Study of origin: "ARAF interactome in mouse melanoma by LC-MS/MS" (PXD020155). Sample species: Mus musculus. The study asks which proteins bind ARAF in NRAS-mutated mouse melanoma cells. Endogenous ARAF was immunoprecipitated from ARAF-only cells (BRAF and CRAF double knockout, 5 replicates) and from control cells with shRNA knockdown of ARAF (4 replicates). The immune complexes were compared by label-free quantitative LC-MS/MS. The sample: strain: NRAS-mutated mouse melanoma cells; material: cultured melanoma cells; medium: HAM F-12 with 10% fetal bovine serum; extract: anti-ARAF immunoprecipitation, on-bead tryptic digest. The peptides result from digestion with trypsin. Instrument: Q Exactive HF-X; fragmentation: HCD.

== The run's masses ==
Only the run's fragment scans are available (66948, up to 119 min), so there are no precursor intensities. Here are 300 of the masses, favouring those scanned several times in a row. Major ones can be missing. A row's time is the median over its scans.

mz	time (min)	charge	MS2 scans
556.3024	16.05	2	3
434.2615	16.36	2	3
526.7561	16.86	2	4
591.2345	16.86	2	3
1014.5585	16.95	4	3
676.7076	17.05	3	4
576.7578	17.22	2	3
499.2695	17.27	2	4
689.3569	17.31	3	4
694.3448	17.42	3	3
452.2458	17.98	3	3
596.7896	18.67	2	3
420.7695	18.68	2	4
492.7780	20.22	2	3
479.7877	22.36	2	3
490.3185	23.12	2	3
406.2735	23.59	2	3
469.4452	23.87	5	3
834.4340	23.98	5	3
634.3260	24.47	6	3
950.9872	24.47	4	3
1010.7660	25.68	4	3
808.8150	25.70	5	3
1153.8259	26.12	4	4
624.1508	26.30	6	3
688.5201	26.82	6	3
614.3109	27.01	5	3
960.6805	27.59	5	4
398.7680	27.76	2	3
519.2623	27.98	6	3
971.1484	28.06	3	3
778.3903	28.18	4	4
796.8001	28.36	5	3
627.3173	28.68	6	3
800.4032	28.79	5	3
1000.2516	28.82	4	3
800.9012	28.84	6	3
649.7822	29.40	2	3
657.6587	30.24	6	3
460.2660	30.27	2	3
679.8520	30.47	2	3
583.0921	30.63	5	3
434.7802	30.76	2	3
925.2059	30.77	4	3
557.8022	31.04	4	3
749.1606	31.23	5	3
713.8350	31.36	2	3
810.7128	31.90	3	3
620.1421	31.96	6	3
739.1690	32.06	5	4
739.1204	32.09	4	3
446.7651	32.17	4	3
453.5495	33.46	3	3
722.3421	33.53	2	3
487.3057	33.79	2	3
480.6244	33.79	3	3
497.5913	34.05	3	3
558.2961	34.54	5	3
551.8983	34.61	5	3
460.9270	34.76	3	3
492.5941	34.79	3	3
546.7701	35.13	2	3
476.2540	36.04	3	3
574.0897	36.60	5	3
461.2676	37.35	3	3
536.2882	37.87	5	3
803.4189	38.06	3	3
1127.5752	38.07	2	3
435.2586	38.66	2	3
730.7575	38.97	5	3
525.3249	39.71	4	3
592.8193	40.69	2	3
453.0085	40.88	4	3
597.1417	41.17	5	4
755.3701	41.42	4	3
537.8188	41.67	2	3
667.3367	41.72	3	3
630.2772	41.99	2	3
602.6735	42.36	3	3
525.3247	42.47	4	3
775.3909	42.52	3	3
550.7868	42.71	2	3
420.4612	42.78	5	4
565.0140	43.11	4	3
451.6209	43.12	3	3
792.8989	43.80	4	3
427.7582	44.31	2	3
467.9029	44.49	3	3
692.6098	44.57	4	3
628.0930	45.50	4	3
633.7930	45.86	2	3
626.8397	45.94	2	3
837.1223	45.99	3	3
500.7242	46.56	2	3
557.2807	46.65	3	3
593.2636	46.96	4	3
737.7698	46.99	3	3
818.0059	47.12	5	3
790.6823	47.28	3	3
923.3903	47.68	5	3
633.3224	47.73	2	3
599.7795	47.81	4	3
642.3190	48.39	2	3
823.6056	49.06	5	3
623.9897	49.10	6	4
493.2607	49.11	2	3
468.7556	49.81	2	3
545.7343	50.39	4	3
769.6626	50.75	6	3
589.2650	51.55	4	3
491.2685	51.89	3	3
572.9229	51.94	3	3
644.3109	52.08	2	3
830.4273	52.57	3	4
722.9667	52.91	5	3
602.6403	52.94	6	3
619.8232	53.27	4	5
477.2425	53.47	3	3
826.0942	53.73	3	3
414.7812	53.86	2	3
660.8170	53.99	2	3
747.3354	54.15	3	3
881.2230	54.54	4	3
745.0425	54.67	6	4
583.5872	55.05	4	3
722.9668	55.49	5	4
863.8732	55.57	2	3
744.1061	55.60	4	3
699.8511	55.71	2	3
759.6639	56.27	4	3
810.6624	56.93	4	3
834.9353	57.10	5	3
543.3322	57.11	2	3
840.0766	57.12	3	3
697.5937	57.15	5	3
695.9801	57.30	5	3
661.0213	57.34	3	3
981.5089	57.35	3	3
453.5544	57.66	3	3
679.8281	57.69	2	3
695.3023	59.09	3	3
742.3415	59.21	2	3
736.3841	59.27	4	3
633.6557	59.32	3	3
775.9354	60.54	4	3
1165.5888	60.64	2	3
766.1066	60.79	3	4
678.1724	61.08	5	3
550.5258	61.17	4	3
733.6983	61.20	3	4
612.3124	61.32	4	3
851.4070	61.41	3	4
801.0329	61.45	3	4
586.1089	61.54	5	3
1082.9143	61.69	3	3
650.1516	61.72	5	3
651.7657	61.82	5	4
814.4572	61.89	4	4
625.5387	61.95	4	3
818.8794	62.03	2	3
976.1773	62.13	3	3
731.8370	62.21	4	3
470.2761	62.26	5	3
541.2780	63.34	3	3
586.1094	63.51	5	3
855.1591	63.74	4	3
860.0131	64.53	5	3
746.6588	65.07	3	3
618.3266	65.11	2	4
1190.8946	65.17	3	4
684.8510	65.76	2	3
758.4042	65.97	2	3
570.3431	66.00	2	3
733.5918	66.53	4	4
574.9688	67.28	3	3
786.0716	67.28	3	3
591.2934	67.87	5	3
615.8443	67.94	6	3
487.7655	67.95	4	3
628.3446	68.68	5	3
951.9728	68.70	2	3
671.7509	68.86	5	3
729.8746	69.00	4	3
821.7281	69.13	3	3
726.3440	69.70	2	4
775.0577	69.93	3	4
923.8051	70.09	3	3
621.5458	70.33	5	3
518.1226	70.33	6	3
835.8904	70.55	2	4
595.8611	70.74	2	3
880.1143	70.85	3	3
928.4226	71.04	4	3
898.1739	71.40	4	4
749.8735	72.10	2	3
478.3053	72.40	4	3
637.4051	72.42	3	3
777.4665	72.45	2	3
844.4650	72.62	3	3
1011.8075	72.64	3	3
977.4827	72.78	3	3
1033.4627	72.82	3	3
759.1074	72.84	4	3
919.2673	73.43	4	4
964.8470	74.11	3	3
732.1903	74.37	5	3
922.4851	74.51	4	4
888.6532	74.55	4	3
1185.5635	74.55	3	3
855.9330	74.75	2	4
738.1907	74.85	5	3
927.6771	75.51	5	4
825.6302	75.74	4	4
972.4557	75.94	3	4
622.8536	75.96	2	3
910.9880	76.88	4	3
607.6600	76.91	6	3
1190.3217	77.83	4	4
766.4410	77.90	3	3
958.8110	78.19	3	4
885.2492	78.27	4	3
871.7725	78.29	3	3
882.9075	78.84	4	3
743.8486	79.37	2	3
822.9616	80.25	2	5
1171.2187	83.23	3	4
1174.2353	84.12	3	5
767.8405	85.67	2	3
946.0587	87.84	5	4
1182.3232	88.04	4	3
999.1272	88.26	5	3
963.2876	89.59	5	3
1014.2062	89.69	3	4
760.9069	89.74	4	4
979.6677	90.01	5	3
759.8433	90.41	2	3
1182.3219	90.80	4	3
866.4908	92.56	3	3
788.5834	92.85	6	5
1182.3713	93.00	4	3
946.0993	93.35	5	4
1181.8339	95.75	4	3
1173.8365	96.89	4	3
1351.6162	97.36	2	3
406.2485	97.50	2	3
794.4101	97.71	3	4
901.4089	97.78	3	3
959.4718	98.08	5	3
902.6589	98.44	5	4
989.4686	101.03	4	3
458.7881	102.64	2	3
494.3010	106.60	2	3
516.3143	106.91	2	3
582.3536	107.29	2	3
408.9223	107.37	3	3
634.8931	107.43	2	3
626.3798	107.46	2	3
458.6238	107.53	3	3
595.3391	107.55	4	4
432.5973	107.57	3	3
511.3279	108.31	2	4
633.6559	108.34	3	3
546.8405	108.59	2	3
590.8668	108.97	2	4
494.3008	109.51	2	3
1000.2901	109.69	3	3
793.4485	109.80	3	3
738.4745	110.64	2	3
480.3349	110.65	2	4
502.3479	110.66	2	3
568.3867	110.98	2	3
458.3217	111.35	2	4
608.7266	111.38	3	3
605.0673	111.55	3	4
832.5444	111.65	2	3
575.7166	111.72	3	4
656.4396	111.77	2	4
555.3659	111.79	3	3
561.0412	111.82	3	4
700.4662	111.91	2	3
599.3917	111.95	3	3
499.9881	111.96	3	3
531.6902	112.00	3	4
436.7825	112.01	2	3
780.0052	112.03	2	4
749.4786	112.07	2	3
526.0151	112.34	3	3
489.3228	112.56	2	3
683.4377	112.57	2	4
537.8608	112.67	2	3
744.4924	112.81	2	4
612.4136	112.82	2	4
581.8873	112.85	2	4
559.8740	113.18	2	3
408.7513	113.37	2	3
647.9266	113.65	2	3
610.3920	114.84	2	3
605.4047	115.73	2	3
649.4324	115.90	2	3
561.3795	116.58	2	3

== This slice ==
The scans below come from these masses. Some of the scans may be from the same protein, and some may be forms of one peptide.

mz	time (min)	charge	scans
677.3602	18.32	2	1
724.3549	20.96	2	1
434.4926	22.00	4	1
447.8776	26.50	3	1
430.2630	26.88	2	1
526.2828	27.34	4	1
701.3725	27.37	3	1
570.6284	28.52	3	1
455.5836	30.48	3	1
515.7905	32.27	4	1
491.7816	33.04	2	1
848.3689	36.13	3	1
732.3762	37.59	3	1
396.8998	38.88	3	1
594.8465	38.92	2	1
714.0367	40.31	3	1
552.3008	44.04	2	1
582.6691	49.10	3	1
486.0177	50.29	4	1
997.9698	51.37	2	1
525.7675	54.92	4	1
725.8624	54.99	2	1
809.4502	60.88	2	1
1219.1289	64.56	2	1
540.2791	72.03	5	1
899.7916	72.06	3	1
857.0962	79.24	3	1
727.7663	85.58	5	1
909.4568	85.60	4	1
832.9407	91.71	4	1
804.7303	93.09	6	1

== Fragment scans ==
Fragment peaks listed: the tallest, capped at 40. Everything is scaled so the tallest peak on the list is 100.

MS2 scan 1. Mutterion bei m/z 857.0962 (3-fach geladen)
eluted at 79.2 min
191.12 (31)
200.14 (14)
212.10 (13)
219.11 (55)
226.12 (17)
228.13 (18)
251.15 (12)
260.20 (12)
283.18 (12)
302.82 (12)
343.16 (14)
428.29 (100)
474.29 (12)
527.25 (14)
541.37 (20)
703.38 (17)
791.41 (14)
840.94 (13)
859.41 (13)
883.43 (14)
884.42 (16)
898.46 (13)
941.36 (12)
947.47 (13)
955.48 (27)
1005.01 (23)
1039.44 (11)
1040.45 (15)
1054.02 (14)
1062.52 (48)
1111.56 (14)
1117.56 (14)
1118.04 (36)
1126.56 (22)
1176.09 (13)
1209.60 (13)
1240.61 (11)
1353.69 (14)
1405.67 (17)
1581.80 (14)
Assignments:
- 1111.56: y8
- 1240.61: y9
- 1353.69: y10
- 1581.80: y12
- 791.41: y12^2
- 840.94: y13^2
- 898.46: y14^2
- 955.48: y15^2
- 1005.01: y16^2
- 1062.52: y17^2
- 1126.56: y18^2
- 1176.09: y19^2
- 219.11: b2
- 1054.02: y17-NH3^2
- 1117.56: y18-H2O^2
- 1118.04: y18-NH3^2
- 191.12: a2
- 200.14: internal VQ-CO
- 228.13: internal VQ
- 251.15: internal HL
- 343.16: internal VQD
Suggested sequence: FAVQDVNDVLDLEWDRHLEQK
Estimated confidence: 0.99
Could also be: -
From: Nuclear pore complex protein Nup214 (Nup214, Q80U93)

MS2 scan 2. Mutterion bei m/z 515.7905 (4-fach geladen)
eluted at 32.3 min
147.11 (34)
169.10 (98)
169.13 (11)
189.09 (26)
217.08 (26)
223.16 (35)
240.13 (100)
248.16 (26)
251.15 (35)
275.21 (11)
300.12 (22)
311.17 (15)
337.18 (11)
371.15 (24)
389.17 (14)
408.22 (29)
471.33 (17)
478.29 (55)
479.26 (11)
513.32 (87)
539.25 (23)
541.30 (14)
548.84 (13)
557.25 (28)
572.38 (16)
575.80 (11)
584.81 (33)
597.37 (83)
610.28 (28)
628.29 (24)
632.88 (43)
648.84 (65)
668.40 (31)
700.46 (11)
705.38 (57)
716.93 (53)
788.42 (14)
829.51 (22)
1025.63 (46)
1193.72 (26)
Assignments:
- 147.11: y1
- 275.21: y2
- 471.33: y4
- 572.38: y5
- 700.46: y6
- 829.51: y7
- 1025.63: y9
- 513.32: y9^2
- 548.84: y10^2
- 1193.72: y11
- 597.37: y11^2
- 632.88: y12^2
- 668.40: y13^2
- 716.93: y14^2
- 478.29: y14^3
- 217.08: b2
- 389.17: b4
- 557.25: b6
- 628.29: b7
- 300.12: b3-H2O
- 371.15: b4-H2O
- 539.25: b6-H2O
- 610.28: b7-H2O
- 189.09: a2
- 169.10: internal AP
- 240.13: internal APA
- 311.17: internal APAA
- 337.18: internal PAAP
- 408.22: internal PAAPA
- 479.26: internal PAAPAA
Suggested sequence: SETAPAAPAAPAPVEKTPVKK
Estimated confidence: 0.99
Could also be: -
From: Histone H1.3 (H1-3, P43277)

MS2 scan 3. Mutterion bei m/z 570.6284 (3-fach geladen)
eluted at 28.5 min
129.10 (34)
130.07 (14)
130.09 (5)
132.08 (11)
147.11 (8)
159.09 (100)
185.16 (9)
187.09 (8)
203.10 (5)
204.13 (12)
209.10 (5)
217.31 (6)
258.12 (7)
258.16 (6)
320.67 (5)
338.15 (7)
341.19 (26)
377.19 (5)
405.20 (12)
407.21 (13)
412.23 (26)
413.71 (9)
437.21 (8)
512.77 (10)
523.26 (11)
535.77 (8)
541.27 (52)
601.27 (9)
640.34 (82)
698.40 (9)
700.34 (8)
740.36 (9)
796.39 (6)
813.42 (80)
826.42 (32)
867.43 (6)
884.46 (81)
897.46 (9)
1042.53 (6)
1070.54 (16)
Assignments:
- 147.11: y1
- 204.13: y2
- 341.19: y3
- 412.23: y4
- 541.27: y5
- 640.34: y6
- 320.67: y6^2
- 826.42: y7
- 413.71: y7^2
- 897.46: y8
- 698.40: b7
- 813.42: b8
- 407.21: b8^2
- 884.46: b9
- 1070.54: b10
- 535.77: b10^2
- 129.10: y1-H2O
- 130.09: y1-NH3
- 523.26: y5-H2O
- 405.20: y7-NH3^2
- 740.36: y14-H2O^2
- 796.39: b8-NH3
- 867.43: b9-NH3
- 185.16: a2
- 1042.53: a10
- 209.10: internal AH
- 258.12: internal AW
- 338.15: internal EAH
- 437.21: internal VEAH
- 159.09: imm W
Suggested sequence: IVRASNGDAWVEAHGK
Estimated confidence: 0.99
Could also be: -
From: Stress-70 protein, mitochondrial (Hspa9, P38647)

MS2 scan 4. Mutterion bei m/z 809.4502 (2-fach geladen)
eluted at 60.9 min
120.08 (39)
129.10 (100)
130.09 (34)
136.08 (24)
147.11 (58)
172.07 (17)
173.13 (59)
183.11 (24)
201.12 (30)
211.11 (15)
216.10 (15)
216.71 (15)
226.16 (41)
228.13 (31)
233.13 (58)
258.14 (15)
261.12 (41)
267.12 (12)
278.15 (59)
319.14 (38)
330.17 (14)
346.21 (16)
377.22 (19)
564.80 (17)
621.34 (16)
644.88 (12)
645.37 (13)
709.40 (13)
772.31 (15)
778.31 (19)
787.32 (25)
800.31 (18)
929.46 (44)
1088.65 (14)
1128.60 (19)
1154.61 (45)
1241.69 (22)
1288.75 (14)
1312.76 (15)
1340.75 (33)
Assignments:
- 147.11: y1
- 278.15: y2
- 377.22: y3
- 1288.75: y11
- 644.88: y11^2
- 709.40: y12^2
- 201.12: b2
- 330.17: b3
- 1128.60: b10
- 564.80: b10^2
- 1241.69: b11
- 621.34: b11^2
- 1340.75: b12
- 129.10: y1-H2O
- 130.09: y1-NH3
- 183.11: b2-H2O
- 173.13: a2
- 1312.76: a12
- 228.13: internal IN
Suggested sequence: SLESINSRLQLVMK
Estimated confidence: 0.90
Could also be: -
From: Large ribosomal subunit protein eL30 (Rpl30, P62889)

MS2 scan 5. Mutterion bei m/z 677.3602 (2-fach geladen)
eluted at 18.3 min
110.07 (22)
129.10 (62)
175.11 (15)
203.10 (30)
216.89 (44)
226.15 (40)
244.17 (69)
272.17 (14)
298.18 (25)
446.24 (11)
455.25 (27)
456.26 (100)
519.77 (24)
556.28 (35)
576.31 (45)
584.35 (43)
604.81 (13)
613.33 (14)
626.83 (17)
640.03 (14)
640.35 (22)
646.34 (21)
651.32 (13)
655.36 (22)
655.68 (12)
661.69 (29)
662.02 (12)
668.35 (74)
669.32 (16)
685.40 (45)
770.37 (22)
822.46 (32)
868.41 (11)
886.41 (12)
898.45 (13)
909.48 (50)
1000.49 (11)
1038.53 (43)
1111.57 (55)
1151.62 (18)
Assignments:
- 272.17: y2
- 456.26: y4
- 584.35: y5
- 685.40: y6
- 822.46: y7
- 909.48: y8
- 455.25: y8^2
- 1038.53: y9
- 519.77: y9^2
- 1151.62: y10
- 576.31: y10^2
- 626.83: y11^2
- 203.10: b2
- 669.32: b6
- 770.37: b7
- 898.45: b8
- 446.24: y8-H2O^2
- 298.18: b3-H2O
- 651.32: b6-H2O
- 175.11: a2
- 668.35: precursor-H2O^2
- 226.15: internal KP
- 110.07: imm H
Suggested sequence: TTIESHTKPSPR
Estimated confidence: 0.99
Could also be: -
From: Nuclear pore complex protein Nup214 (Nup214, Q80U93)

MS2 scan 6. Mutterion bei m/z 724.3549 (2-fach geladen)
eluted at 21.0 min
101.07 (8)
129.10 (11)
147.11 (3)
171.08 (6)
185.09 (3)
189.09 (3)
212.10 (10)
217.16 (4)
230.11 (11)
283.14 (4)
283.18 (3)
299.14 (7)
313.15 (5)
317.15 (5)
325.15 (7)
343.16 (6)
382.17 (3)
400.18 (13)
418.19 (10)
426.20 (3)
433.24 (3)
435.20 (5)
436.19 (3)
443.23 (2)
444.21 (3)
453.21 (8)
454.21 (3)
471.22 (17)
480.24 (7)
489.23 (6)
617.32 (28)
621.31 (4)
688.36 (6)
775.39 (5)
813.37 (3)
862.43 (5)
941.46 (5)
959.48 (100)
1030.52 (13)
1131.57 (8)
Assignments:
- 147.11: y1
- 433.24: y4
- 617.32: y6
- 688.36: y7
- 775.39: y8
- 862.43: y9
- 959.48: y10
- 480.24: y10^2
- 1030.52: y11
- 1131.57: y12
- 189.09: b2
- 317.15: b3
- 418.19: b4
- 489.23: b5
- 129.10: y1-H2O
- 941.46: y10-H2O
- 621.31: y13-H2O^2
- 171.08: b2-H2O
- 299.14: b3-H2O
- 400.18: b4-H2O
- 471.22: b5-H2O
- 813.37: b9-H2O
- 185.09: internal PS
- 212.10: internal TQ-H2O
- 230.11: internal TQ
- 343.16: internal APSS
- 101.07: imm Q
Suggested sequence: STQTAPSSAPSTGQK
Estimated confidence: 0.99
Could also be: -
From: Nuclear pore complex protein Nup214 (Nup214, Q80U93)

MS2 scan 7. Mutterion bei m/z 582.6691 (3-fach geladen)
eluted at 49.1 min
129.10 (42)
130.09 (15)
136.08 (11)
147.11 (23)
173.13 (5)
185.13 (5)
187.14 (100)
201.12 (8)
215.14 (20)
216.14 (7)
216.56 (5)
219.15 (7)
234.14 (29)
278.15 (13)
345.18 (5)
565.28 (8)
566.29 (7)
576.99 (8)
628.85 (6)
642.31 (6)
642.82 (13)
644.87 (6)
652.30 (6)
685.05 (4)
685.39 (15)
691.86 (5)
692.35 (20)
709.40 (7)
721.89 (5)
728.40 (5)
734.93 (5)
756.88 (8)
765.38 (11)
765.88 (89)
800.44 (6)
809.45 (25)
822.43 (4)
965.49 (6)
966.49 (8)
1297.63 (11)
Relative to scan 4, this peptide measures about 128.10 Da heavier. Recurring here: that scan's y1, y2, y11^2 and y12^2. Moved by the same mass, divided by the ion's charge: scan 4's b10^2 to 628.85 (b11^2 here), b11^2 to 685.39 (b12^2 here).
Assignments:
- 147.11: y1
- 278.15: y2
- 644.87: y11^2
- 709.40: y12^2
- 809.45: y14^2
- 216.14: b2
- 628.85: b11^2
- 685.39: b12^2
- 734.93: b13^2
- 800.44: b14^2
- 129.10: y1-H2O
- 130.09: y1-NH3
- 576.99: precursor-NH3^3
Suggested sequence: KSLESINSRLQLVMK
Estimated confidence: 0.99
Could also be: -
From: Large ribosomal subunit protein eL30 (Rpl30, P62889)

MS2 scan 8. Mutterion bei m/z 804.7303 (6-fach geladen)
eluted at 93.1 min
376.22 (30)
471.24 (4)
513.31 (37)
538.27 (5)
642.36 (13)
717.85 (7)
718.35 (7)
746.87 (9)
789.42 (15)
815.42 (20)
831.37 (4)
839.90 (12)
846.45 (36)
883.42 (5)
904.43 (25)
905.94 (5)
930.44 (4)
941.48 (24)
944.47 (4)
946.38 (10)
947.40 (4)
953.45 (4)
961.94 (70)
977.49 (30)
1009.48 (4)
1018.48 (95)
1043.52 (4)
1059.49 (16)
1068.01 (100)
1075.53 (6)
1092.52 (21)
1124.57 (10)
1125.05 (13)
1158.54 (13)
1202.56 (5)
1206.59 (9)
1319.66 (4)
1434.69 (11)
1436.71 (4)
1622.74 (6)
Assignments: -
Suggested sequence: unidentified

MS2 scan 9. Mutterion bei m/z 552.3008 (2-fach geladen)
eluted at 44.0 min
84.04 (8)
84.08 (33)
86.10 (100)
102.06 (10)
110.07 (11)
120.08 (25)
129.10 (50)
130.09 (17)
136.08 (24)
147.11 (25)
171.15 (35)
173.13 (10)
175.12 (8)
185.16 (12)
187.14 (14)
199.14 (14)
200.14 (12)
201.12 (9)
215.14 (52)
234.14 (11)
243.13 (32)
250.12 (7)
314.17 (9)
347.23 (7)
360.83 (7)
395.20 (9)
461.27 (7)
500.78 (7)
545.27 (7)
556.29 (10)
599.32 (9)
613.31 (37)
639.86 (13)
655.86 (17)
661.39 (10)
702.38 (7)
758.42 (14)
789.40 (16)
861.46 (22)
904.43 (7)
Assignments:
- 147.11: y1
- 234.14: y2
- 347.23: y3
- 461.27: y4
- 661.39: y6
- 861.46: y8
- 243.13: b2
- 314.17: b3
- 129.10: y1-H2O
- 130.09: y1-NH3
- 215.14: a2
- 84.04: imm E-H2O
- 84.08: imm K-NH3
- 86.10: imm L/I
- 102.06: imm E
Suggested sequence: LEAESLNISK
Estimated confidence: 0.99
Could also be: -
From: Nck-associated protein 5-like (Nckap5l, Q6GQX2)

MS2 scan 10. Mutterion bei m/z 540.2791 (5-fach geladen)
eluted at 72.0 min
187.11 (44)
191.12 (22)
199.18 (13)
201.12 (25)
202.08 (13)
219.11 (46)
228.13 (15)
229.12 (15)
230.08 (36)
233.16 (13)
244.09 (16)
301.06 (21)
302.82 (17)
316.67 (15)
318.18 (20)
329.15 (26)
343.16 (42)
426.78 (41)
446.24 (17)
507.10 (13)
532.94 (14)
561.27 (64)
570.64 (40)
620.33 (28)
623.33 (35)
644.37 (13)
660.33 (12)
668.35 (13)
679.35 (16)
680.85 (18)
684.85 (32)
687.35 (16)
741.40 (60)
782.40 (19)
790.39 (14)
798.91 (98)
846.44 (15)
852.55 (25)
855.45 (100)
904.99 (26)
Compared with scan 1, the neutral mass is about 128.09 Da heavier. Recurring here: scan 1's b2. Shifted by that mass, divided by the ion's charge: that scan's y12^2 to 855.45 (y13^2 here), y13^2 to 904.99 (y14^2 here).
Assignments:
- 620.33: y9^2
- 684.85: y10^2
- 741.40: y11^2
- 798.91: y12^2
- 532.94: y12^3
- 855.45: y13^2
- 570.64: y13^3
- 904.99: y14^2
- 219.11: b2
- 318.18: b3
- 446.24: b4
- 561.27: b5
- 660.33: b6
- 790.39: y12-NH3^2
- 846.44: y13-H2O^2
- 191.12: a2
- 201.12: internal LD-CO
- 202.08: internal ND-CO
- 228.13: internal VQ
- 229.12: internal LD
- 230.08: internal ND
- 244.09: internal QD
- 329.15: internal DVN
- 343.16: internal VQD
Suggested sequence: FAVQDVNDVLDLEWDRHLEQKK
Estimated confidence: 0.99
Could also be: -
From: Nuclear pore complex protein Nup214 (Nup214, Q80U93)

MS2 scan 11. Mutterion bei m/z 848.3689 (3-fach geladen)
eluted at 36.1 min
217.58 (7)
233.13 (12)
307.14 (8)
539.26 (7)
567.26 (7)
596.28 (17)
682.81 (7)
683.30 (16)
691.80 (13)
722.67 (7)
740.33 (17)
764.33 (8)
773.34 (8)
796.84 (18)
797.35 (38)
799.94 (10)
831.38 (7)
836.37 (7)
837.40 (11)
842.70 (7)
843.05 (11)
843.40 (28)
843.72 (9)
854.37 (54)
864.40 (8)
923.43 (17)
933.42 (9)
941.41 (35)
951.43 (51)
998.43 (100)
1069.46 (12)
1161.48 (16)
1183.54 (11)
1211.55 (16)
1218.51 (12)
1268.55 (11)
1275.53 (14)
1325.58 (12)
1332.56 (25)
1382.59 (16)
Assignments:
- 539.26: y5
- 596.28: y6
- 683.30: y7
- 740.33: y8
- 797.35: y9
- 854.37: y10
- 941.41: y11
- 998.43: y12
- 1161.48: y13
- 1218.51: y14
- 1275.53: y15
- 1332.56: y16
- 796.84: y18^2
- 1069.46: y24^2
- 864.40: b10
- 951.43: b11
- 1211.55: b13
- 1268.55: b14
- 1325.58: b15
- 1382.59: b16
- 691.80: b16^2
- 773.34: b17^2
- 836.37: y10-H2O
- 933.42: b11-H2O
- 682.81: b16-H2O^2
- 764.33: b17-H2O^2
- 923.43: a11
- 1183.54: a13
- 842.70: precursor-NH3^3
Suggested sequence: GGSFGGR(+14.02)SSGSPYGGGYGSGGGSGGYGSR
Estimated confidence: 0.80
Could also be: -
From: Heterogeneous nuclear ribonucleoprotein A3 (Hnrnpa3, Q8BG05), if the peptide is right

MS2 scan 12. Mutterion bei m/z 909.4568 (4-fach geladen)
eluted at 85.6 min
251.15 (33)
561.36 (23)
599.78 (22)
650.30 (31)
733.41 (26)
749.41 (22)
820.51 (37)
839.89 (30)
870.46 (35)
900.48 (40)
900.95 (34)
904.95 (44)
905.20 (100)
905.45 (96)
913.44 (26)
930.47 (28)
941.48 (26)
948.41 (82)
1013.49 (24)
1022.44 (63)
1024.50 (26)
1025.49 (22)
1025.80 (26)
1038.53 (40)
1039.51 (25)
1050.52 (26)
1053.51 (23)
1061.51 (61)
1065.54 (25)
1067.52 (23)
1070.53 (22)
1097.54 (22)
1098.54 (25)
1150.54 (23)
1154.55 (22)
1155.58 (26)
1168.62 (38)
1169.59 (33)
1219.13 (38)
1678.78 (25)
Assignments:
- 561.36: y5
- 733.41: y7
- 870.46: y8
- 900.48: y16^2
- 1038.53: y18^2
- 1168.62: y20^2
- 1219.13: y21^2
- 948.41: b8
- 599.78: b10^2
- 650.30: b11^2
- 1025.49: b26^3
- 904.95: precursor-H2O^4
- 905.20: precursor-NH3^4
- 251.15: internal LH
- 905.45: precursor-NH3^4 M+1
Suggested sequence: MLRTESDDLHTFLFEIRETTESLHGDISTLK
Estimated confidence: 0.90
Could also be: -
From: Nuclear pore complex protein Nup214 (Nup214, Q80U93)

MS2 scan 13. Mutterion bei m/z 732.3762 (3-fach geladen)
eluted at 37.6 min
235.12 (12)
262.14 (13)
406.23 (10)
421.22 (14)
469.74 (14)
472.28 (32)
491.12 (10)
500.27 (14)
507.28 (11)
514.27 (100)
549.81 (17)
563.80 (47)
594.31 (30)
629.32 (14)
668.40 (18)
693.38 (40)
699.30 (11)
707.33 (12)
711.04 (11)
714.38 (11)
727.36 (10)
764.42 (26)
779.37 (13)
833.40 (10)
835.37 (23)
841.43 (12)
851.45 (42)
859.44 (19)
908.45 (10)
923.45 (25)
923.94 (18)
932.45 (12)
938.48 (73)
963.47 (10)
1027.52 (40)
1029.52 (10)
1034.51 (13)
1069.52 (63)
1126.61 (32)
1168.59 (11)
Assignments:
- 406.23: y4
- 507.28: y5
- 594.31: y6
- 693.38: y7
- 764.42: y8
- 851.45: y9
- 938.48: y10
- 469.74: y10^2
- 1069.52: y11
- 1168.59: y12
- 235.12: b2
- 859.44: b8
- 1027.52: b10
- 514.27: b10^2
- 1126.61: b11
- 563.80: b11^2
- 629.32: b12^2
- 841.43: b8-H2O
- 421.22: b8-H2O^2
Suggested sequence: PHLIHSSSPAVMSSAVSTSATK
Estimated confidence: 0.99
Could also be: -
From: Nuclear pore complex protein Nup214 (Nup214, Q80U93)

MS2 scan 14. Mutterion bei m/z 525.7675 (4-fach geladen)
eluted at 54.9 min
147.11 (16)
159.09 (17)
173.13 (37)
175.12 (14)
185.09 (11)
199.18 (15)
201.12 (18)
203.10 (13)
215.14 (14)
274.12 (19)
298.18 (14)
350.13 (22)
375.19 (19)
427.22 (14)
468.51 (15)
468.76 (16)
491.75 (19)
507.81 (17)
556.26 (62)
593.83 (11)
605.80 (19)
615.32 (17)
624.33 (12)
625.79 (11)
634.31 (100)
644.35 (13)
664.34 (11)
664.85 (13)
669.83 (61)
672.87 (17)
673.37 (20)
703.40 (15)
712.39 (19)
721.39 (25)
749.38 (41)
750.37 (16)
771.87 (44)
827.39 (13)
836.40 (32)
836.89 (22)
Assignments:
- 175.12: y1
- 427.22: y7^2
- 491.75: y8^2
- 556.26: y9^2
- 605.80: y10^2
- 634.31: y11^2
- 669.83: y12^2
- 771.87: y14^2
- 836.40: y15^2
- 203.10: b2
- 615.32: b6
- 625.79: y11-NH3^2
- 827.39: y15-H2O^2
- 185.09: b2-H2O
- 298.18: b3-H2O
- 215.14: internal TL
Suggested sequence: TTLLEGFAGVEEAREQHGR
Estimated confidence: 0.99
Could also be: -
From: Nuclear pore complex protein Nup214 (Nup214, Q80U93)

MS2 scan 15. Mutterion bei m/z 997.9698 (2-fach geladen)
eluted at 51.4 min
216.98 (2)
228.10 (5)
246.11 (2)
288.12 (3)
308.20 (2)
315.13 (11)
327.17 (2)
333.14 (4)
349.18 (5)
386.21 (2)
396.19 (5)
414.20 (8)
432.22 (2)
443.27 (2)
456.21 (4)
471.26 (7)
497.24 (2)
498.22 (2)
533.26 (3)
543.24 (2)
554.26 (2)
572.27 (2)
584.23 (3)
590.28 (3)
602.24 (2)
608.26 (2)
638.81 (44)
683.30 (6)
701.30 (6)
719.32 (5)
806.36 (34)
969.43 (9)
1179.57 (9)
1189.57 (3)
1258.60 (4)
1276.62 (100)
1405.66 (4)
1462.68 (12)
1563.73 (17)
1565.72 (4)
Assignments:
- 349.18: y3
- 608.26: y6
- 806.36: y8
- 969.43: y9
- 1179.57: y11
- 1276.62: y12
- 638.81: y12^2
- 1405.66: y13
- 1462.68: y14
- 1563.73: y15
- 246.11: b3
- 333.14: b4
- 590.28: b7
- 719.32: b8
- 1189.57: b12
- 1258.60: y12-H2O
- 228.10: b3-H2O
- 315.13: b4-H2O
- 414.20: b5-H2O
- 572.27: b7-H2O
- 701.30: b8-H2O
- 288.12: internal TGE
- 308.20: internal PPL
- 471.26: internal PPLY
Suggested sequence: SSASVTGEPPLYPTGSDSSR
Estimated confidence: 0.99
Could also be: -
From: Nuclear pore complex protein Nup214 (Nup214, Q80U93)

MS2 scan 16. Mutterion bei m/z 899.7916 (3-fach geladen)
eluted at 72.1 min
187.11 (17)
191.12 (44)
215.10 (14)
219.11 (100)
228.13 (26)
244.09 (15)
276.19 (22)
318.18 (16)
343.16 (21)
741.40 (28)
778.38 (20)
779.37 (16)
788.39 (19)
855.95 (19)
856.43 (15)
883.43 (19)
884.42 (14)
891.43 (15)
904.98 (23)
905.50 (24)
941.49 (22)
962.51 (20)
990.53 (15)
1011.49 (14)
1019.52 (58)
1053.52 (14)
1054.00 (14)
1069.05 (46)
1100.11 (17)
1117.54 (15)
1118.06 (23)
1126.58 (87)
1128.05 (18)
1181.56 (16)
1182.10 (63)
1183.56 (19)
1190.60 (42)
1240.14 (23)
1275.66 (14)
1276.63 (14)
The same neutral mass as scan 10, in a different charge state and at about the same time. The peaks in common include scan 10's b2, b3, y11^2 and y14^2.
Assignments:
- 741.40: y11^2
- 904.98: y14^2
- 962.51: y15^2
- 1019.52: y16^2
- 1069.05: y17^2
- 1126.58: y18^2
- 1190.60: y19^2
- 1240.14: y20^2
- 1275.66: y21^2
- 219.11: b2
- 318.18: b3
- 1117.54: y18-H2O^2
- 1118.06: y18-NH3^2
- 1182.10: y19-NH3^2
- 191.12: a2
- 187.11: internal DV-CO
- 215.10: internal DV
- 228.13: internal VQ
- 244.09: internal QD
- 343.16: internal VQD
Suggested sequence: FAVQDVNDVLDLEWDRHLEQKK
Estimated confidence: 0.90
Could also be: -
From: Nuclear pore complex protein Nup214 (Nup214, Q80U93)

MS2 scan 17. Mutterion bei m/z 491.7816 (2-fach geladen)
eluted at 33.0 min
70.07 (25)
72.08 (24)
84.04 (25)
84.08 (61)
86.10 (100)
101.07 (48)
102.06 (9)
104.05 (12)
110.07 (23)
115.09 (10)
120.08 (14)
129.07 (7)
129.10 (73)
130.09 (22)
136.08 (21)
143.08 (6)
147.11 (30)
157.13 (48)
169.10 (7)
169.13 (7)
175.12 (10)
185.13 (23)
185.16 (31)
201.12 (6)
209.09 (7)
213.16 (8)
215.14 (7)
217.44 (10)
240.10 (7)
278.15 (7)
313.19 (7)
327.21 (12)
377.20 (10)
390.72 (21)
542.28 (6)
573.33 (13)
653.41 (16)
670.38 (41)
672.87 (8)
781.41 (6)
Assignments:
- 147.11: y1
- 377.20: y3
- 573.33: y5
- 670.38: y6
- 185.13: b2
- 313.19: b3
- 129.10: y1-H2O
- 130.09: y1-NH3
- 781.41: y7-NH3
- 390.72: y7-H2O^2
- 157.13: a2
- 201.12: internal VT
- 70.07: imm P
- 72.08: imm V
- 84.04: imm E-H2O
- 84.08: imm K-NH3
- 86.10: imm L/I
- 101.07: imm Q
- 102.06: imm E
Suggested sequence: ALQPPVTEK
Estimated confidence: 0.99
Could also be: -
From: Nuclear pore complex protein Nup214 (Nup214, Q80U93)

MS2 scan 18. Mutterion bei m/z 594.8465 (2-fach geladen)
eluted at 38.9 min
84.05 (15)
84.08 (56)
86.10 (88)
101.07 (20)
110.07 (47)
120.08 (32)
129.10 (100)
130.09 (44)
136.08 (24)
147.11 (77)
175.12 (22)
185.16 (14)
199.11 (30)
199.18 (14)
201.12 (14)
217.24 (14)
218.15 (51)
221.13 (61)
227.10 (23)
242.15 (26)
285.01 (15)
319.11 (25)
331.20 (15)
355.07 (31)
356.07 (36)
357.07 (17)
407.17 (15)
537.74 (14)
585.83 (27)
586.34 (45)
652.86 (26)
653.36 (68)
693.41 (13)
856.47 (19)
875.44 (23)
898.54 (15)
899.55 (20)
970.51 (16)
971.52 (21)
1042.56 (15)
Assignments:
- 147.11: y1
- 218.15: y2
- 1042.56: b9
- 129.10: y1-H2O
- 130.09: y1-NH3
- 201.12: y2-NH3
- 101.07: a1
- 585.83: precursor-H2O^2
- 586.34: precursor-NH3^2
- 84.05: imm Q-NH3
- 84.08: imm K-NH3
- 86.10: imm L/I
- 120.08: imm F
Suggested sequence: QAQLRNFLAK
Estimated confidence: 0.60
Could also be: -
From: Nuclear pore complex protein Nup214 (Nup214, Q80U93), if the peptide is right

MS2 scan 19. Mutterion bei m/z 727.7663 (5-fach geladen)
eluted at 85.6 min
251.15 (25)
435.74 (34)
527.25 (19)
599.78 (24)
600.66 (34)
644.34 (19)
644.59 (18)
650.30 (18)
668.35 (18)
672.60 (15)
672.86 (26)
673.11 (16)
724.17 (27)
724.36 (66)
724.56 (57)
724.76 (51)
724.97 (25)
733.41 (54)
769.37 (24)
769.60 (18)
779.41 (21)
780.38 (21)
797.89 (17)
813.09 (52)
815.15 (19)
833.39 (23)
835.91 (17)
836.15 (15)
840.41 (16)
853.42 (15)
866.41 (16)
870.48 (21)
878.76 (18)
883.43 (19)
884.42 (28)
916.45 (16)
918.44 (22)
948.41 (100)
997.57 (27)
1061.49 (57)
The same neutral mass as scan 12, in a different charge state and at about the same time. Shared peaks include that scan's b8, b10^2, b11^2, y7 and y8.
Assignments:
- 733.41: y7
- 870.48: y8
- 435.74: y8^2
- 600.66: y16^3
- 779.41: y20^3
- 813.09: y21^3
- 833.39: b7
- 948.41: b8
- 1061.49: b9
- 599.78: b10^2
- 650.30: b11^2
- 780.38: b13^2
- 918.44: b15^2
- 724.17: precursor-H2O^5
- 724.36: precursor-NH3^5
- 251.15: internal LH
- 724.56: precursor-NH3^5 M+1
- 724.76: precursor-NH3^5 M+2
Suggested sequence: MLRTESDDLHTFLFEIRETTESLHGDISTLK
Estimated confidence: 0.90
Could also be: -
From: Nuclear pore complex protein Nup214 (Nup214, Q80U93)

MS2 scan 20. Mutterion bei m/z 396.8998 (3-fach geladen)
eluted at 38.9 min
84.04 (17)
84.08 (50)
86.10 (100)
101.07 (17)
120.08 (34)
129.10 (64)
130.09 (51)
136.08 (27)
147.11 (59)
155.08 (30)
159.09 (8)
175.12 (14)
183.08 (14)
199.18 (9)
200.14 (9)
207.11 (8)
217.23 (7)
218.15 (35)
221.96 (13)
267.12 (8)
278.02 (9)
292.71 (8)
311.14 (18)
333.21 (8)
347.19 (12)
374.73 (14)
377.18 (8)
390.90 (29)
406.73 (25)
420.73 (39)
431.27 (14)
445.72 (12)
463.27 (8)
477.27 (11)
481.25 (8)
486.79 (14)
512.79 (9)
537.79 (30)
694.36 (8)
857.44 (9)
Assignments:
- 147.11: y1
- 218.15: y2
- 374.73: y6^2
- 431.27: y7^2
- 129.10: y1-H2O
- 130.09: y1-NH3
- 200.14: y2-H2O
- 486.79: y8-NH3^2
- 183.08: b2-NH3
- 311.14: b3-NH3
- 694.36: b6-NH3
- 347.19: b6-H2O^2
- 420.73: b7-H2O^2
- 477.27: b8-H2O^2
- 512.79: b9-H2O^2
- 101.07: a1
- 390.90: precursor-H2O^3
- 84.04: imm Q-NH3
- 84.08: imm K-NH3
- 86.10: imm L/I
- 120.08: imm F
Suggested sequence: QAQLRNFLAK
Estimated confidence: 0.90
Could also be: -
From: Nuclear pore complex protein Nup214 (Nup214, Q80U93)

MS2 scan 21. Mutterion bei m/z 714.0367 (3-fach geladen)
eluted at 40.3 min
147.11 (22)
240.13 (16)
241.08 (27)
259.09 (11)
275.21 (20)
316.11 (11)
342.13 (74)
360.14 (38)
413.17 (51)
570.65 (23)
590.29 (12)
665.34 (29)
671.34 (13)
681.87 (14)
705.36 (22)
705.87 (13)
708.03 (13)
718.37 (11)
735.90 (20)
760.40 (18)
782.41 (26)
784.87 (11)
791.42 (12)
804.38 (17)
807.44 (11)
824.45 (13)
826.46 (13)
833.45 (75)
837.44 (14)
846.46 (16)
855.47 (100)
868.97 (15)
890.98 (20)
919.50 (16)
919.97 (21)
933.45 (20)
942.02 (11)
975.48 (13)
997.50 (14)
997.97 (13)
Assignments: -
Suggested sequence: not identified

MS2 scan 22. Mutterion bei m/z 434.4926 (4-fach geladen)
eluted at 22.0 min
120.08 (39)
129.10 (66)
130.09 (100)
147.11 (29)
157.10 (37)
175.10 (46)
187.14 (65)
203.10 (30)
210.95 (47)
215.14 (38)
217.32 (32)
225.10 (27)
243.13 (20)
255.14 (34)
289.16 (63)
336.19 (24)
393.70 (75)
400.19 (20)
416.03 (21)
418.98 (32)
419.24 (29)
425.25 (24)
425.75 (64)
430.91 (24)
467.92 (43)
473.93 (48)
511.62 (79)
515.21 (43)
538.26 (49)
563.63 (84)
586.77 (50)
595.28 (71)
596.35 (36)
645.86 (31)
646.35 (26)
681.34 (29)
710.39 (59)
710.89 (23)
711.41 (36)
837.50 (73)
Against scan 5, the neutral mass is about 381.24 Da heavier. Recurring here: that scan's b2. Moved by the same mass, divided by the ion's charge: scan 5's y4 to 837.50 (y8 here), y8^2 to 645.86 (y12^2 here), y9^2 to 710.39 (y13^2 here).
Assignments:
- 147.11: y1
- 837.50: y8
- 419.24: y8^2
- 645.86: y12^2
- 430.91: y12^3
- 710.39: y13^2
- 473.93: y13^3
- 511.62: y14^3
- 203.10: b2
- 129.10: y1-H2O
- 130.09: y1-NH3
- 175.10: a2
Suggested sequence: TTIESHTKPSPRVPGK
Estimated confidence: 0.90
Could also be: -
From: Nuclear pore complex protein Nup214 (Nup214, Q80U93)

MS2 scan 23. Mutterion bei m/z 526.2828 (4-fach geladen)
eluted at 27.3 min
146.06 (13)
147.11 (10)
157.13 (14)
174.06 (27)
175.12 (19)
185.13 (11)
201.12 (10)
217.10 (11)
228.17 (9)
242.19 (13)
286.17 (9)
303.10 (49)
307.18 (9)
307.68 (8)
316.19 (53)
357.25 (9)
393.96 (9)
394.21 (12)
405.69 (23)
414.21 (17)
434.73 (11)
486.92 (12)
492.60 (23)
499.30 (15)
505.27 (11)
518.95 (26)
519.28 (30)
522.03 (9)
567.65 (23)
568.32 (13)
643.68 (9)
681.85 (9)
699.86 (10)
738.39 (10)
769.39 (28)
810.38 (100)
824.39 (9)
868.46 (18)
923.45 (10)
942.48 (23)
Assignments:
- 175.12: y1
- 316.19: y5^2
- 738.39: y13^2
- 492.60: y13^3
- 567.65: y15^3
- 174.06: b1
- 303.10: b2
- 307.18: y5-H2O^2
- 307.68: y5-NH3^2
- 146.06: a1
- 522.03: precursor-NH3^4
Suggested sequence: (+42.01)-MEVKPPPGRPQPDSGRRR
Estimated confidence: 0.90
Could also be: -
From: Heterogeneous nuclear ribonucleoprotein A3 (Hnrnpa3, Q8BG05)

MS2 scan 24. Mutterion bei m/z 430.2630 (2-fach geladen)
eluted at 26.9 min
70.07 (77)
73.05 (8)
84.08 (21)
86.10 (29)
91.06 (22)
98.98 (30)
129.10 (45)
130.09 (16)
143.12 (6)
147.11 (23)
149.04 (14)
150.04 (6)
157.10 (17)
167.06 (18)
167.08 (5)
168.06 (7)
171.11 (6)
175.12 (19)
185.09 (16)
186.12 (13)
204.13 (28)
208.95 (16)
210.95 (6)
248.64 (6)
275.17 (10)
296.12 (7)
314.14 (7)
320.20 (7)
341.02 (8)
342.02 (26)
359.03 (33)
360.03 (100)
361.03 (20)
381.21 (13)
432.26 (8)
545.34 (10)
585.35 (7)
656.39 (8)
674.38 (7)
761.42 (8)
Assignments:
- 147.11: y1
- 204.13: y2
- 275.17: y3
- 585.35: b5
- 656.39: b6
- 129.10: y1-H2O
- 130.09: y1-NH3
- 186.12: y2-H2O
- 84.08: imm K-NH3
- 86.10: imm L/I
Suggested sequence: MRALLAGK
Estimated confidence: 0.90
Could also be: -
From: Stress-70 protein, mitochondrial (Hspa9, P38647)

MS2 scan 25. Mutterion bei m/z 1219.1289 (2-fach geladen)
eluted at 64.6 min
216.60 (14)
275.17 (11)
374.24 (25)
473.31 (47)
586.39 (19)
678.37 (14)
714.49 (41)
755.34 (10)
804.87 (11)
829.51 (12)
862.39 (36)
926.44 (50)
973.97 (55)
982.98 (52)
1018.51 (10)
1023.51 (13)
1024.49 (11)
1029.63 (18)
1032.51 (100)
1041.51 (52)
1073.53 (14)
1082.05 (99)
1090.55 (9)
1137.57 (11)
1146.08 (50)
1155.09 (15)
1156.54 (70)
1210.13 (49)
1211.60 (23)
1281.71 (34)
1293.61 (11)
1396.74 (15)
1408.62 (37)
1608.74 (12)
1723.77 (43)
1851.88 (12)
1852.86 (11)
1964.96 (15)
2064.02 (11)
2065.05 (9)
Assignments:
- 275.17: y2
- 374.24: y3
- 473.31: y4
- 586.39: y5
- 714.49: y6
- 829.51: y7
- 1029.63: y9
- 1281.71: y11
- 1396.74: y12
- 678.37: b6
- 1041.51: b9
- 1156.54: b10
- 1293.61: b11
- 1408.62: b12
- 755.34: b13^2
- 1608.74: b14
- 804.87: b14^2
- 1723.77: b15
- 862.39: b15^2
- 1851.88: b16
- 926.44: b16^2
- 1964.96: b17
- 982.98: b17^2
- 2064.02: b18
- 1032.51: b18^2
- 1082.05: b19^2
- 1146.08: b20^2
- 1023.51: b9-H2O
- 1024.49: b9-NH3
- 973.97: b17-H2O^2
- 1073.53: b19-NH3^2
- 1137.57: b20-NH3^2
- 1210.13: precursor-H2O^2
Suggested sequence: RGFAFVTFDDHDTVDKIVVQK
Estimated confidence: 0.99
Could also be: -
From: Heterogeneous nuclear ribonucleoprotein A3 (Hnrnpa3, Q8BG05)

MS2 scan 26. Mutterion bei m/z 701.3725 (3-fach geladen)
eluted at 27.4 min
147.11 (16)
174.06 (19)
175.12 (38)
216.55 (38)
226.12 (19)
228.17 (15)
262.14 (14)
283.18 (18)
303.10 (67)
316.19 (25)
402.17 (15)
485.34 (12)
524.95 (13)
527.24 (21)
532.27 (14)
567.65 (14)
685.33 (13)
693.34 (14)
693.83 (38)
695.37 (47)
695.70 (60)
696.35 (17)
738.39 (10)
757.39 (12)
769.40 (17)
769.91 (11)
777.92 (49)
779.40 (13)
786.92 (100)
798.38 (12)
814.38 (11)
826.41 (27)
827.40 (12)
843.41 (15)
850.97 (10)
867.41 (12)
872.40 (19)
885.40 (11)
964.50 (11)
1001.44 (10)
The same neutral mass as scan 23, at another charge and at about the same time. The peaks in common include that scan's b1, b2, y1, y5^2, y13^2 and y15^3.
Assignments:
- 175.12: y1
- 316.19: y5^2
- 738.39: y13^2
- 786.92: y14^2
- 850.97: y15^2
- 567.65: y15^3
- 174.06: b1
- 303.10: b2
- 402.17: b3
- 964.50: b17^2
- 777.92: y14-H2O^2
- 695.37: precursor-H2O^3
- 695.70: precursor-NH3^3
- 226.12: internal PQ
- 228.17: internal VK
Suggested sequence: (+42.01)-MEVKPPPGRPQPDSGRRR
Estimated confidence: 0.90
Could also be: -
From: Heterogeneous nuclear ribonucleoprotein A3 (Hnrnpa3, Q8BG05)

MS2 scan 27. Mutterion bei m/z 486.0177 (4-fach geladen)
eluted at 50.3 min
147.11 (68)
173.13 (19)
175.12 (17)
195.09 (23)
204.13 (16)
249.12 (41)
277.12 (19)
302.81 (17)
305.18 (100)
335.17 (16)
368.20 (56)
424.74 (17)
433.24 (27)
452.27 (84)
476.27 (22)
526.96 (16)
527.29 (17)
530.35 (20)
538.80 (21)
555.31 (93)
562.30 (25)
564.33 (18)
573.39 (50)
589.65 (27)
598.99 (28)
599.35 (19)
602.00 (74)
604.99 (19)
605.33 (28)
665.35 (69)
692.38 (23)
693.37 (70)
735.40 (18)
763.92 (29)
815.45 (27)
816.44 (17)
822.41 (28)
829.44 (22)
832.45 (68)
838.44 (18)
Assignments:
- 147.11: y1
- 335.17: y3
- 433.24: y7^2
- 602.00: y16^3
- 195.09: b2
- 368.20: b7^2
- 424.74: b8^2
- 538.80: b10^2
- 832.45: b15^2
- 555.31: b15^3
- 598.99: b16^3
- 815.45: y14-H2O^2
Suggested sequence: HGVGRIDIVENRFIGMK
Estimated confidence: 0.99
Could also be: -
From: Argininosuccinate synthase (Ass1, P16460)

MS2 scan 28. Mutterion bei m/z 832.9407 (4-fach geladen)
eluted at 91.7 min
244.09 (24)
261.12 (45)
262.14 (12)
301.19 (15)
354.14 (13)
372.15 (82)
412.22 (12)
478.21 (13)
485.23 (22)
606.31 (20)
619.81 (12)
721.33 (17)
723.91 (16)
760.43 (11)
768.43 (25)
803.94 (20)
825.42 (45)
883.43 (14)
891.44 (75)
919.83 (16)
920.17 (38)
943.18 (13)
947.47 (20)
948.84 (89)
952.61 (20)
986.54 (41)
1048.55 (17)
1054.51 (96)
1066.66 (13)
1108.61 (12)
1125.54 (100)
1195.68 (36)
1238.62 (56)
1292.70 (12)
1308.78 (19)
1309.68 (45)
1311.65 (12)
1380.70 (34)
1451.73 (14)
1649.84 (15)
Assignments:
- 262.14: y2
- 478.21: y4
- 606.31: y5
- 721.33: y6
- 891.44: y8
- 1054.51: y9
- 1125.54: y10
- 1238.62: y11
- 619.81: y11^2
- 1309.68: y12
- 1380.70: y13
- 1451.73: y14
- 1649.84: y16
- 825.42: y16^2
- 919.83: y26^3
- 948.84: y27^3
- 986.54: y28^3
- 244.09: b3
- 372.15: b4
- 485.23: b5
- 354.14: b4-H2O
- 412.22: internal PTAAA
- 920.17: y26^3 M+1
Suggested sequence: DAGQISGLNVLRVINEPTAAALAYGLDKSEDK
Estimated confidence: 0.99
Could also be: -
From: Stress-70 protein, mitochondrial (Hspa9, P38647)

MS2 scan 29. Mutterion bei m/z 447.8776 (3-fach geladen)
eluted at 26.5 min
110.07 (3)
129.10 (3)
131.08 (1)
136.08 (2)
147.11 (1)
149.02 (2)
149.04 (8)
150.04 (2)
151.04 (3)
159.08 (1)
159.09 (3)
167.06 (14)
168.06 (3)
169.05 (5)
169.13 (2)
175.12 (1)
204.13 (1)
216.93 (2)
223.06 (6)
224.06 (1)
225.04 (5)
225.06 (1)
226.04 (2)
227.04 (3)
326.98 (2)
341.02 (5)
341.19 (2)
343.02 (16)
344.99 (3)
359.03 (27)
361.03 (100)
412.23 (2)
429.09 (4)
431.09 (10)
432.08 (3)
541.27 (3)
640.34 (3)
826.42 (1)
Against scan 3, the neutral mass is about 368.25 Da lighter. Shared peaks include that scan's y1, y2, y3, y4, y5, y6 and y7.
Assignments:
- 147.11: y1
- 204.13: y2
- 341.19: y3
- 412.23: y4
- 541.27: y5
- 640.34: y6
- 826.42: y7
- 159.08: b2
- 129.10: y1-H2O
- 131.08: a2
- 110.07: imm H
- 159.09: imm W
Suggested sequence: ASNGDAWVEAHGK
Estimated confidence: 0.90
Could also be: -
From: Stress-70 protein, mitochondrial (Hspa9, P38647)

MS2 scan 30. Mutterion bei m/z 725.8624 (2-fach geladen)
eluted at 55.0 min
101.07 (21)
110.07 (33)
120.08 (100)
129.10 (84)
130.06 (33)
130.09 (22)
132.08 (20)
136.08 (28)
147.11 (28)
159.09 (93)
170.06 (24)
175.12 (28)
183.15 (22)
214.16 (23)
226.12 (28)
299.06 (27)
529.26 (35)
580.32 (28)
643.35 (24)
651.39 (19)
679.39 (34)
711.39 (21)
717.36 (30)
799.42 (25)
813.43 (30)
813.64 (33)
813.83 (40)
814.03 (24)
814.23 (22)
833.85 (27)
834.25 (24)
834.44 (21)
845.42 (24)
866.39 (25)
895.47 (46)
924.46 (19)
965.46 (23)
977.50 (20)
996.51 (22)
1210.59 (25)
Assignments:
- 175.12: y1
- 866.39: y8
- 965.46: y9
- 717.36: precursor-NH3^2
- 120.08: imm F
Suggested sequence: TTPSVVAFTADGER
Estimated confidence: 0.55
Could also be: -
From: Stress-70 protein, mitochondrial (Hspa9, P38647), if the peptide is right

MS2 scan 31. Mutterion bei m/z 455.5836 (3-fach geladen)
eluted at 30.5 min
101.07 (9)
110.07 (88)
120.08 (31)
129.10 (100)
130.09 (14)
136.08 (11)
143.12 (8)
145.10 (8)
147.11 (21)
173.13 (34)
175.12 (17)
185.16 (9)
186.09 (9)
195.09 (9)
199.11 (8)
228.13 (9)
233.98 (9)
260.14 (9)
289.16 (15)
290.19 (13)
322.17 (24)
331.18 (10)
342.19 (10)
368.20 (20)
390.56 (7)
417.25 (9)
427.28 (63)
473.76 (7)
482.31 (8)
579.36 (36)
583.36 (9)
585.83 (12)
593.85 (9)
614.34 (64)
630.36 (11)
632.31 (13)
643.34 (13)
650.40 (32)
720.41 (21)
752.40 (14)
Assignments:
- 175.12: y1
- 289.16: y2
- 630.36: y5
- 585.83: y10^2
- 614.34: y11^2
- 195.09: b2
- 368.20: b7^2
- 110.07: imm H
Suggested sequence: HGVGRIDIVENR
Estimated confidence: 0.90
Could also be: -
From: Argininosuccinate synthase (Ass1, P16460)

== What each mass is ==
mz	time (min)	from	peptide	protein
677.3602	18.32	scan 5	TTIESHTKPSPR	Nup214
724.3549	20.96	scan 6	STQTAPSSAPSTGQK	Nup214
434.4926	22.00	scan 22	TTIESHTKPSPRVPGK	Nup214
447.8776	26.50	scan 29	ASNGDAWVEAHGK	Hspa9
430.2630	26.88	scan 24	MRALLAGK	Hspa9
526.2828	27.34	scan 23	(+42.01)-MEVKPPPGRPQPDSGRRR	Hnrnpa3
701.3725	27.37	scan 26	(+42.01)-MEVKPPPGRPQPDSGRRR	Hnrnpa3
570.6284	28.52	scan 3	IVRASNGDAWVEAHGK	Hspa9
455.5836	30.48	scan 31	HGVGRIDIVENR	Ass1
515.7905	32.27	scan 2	SETAPAAPAAPAPVEKTPVKK	H1-3
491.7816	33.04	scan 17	ALQPPVTEK	Nup214
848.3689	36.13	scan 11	GGSFGGR(+14.02)SSGSPYGGGYGSGGGSGGYGSR (uncertain)	Hnrnpa3, if the peptide is right
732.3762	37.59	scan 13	PHLIHSSSPAVMSSAVSTSATK	Nup214
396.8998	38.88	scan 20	QAQLRNFLAK	Nup214
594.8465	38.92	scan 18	QAQLRNFLAK (uncertain)	Nup214, if the peptide is right
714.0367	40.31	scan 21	unlabelled	-
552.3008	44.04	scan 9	LEAESLNISK	Nckap5l
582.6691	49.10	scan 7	KSLESINSRLQLVMK	Rpl30
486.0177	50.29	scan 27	HGVGRIDIVENRFIGMK	Ass1
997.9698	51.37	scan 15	SSASVTGEPPLYPTGSDSSR	Nup214
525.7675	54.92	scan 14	TTLLEGFAGVEEAREQHGR	Nup214
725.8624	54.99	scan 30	TTPSVVAFTADGER (uncertain)	Hspa9, if the peptide is right
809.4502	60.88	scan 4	SLESINSRLQLVMK	Rpl30
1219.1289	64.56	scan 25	RGFAFVTFDDHDTVDKIVVQK	Hnrnpa3
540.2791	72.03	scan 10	FAVQDVNDVLDLEWDRHLEQKK	Nup214
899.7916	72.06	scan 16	FAVQDVNDVLDLEWDRHLEQKK	Nup214
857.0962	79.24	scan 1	FAVQDVNDVLDLEWDRHLEQK	Nup214
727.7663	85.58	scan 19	MLRTESDDLHTFLFEIRETTESLHGDISTLK	Nup214
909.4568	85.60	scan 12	MLRTESDDLHTFLFEIRETTESLHGDISTLK	Nup214
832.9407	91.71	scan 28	DAGQISGLNVLRVINEPTAAALAYGLDKSEDK	Hspa9
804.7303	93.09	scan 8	unlabelled	-

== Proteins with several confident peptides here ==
- Scans 1, 5, 6, 10, 12, 13, 14, 15, 16, 17, 19, 20 and 22: 11 peptides of Nuclear pore complex protein Nup214 (Nup214, Q80U93). These scans cover residues 489-508, 645-659, 677-685, 733-782, 817-838, 913-928, 934-943 and 1044-1065 of its 2085 residues. Scan 18 may belong here too.
- Scans 3, 24, 28 and 29: 4 peptides of Stress-70 protein, mitochondrial (Hspa9, P38647). These scans cover residues 144-159, 207-238 and 618-625 of its 679 residues. Scan 30 may belong here too.
- Scans 4 and 7: 2 peptides of Large ribosomal subunit protein eL30 (Rpl30, P62889). These scans cover residues 9-23 of its 115 residues.
- Scans 23, 25 and 26: 2 peptides of Heterogeneous nuclear ribonucleoprotein A3 (Hnrnpa3, Q8BG05). These scans cover residues 1-18 and 167-187 of its 379 residues. Scan 11 may belong here too.
- Scans 27 and 31: 2 peptides of Argininosuccinate synthase (Ass1, P16460). These scans cover residues 261-277 of its 412 residues.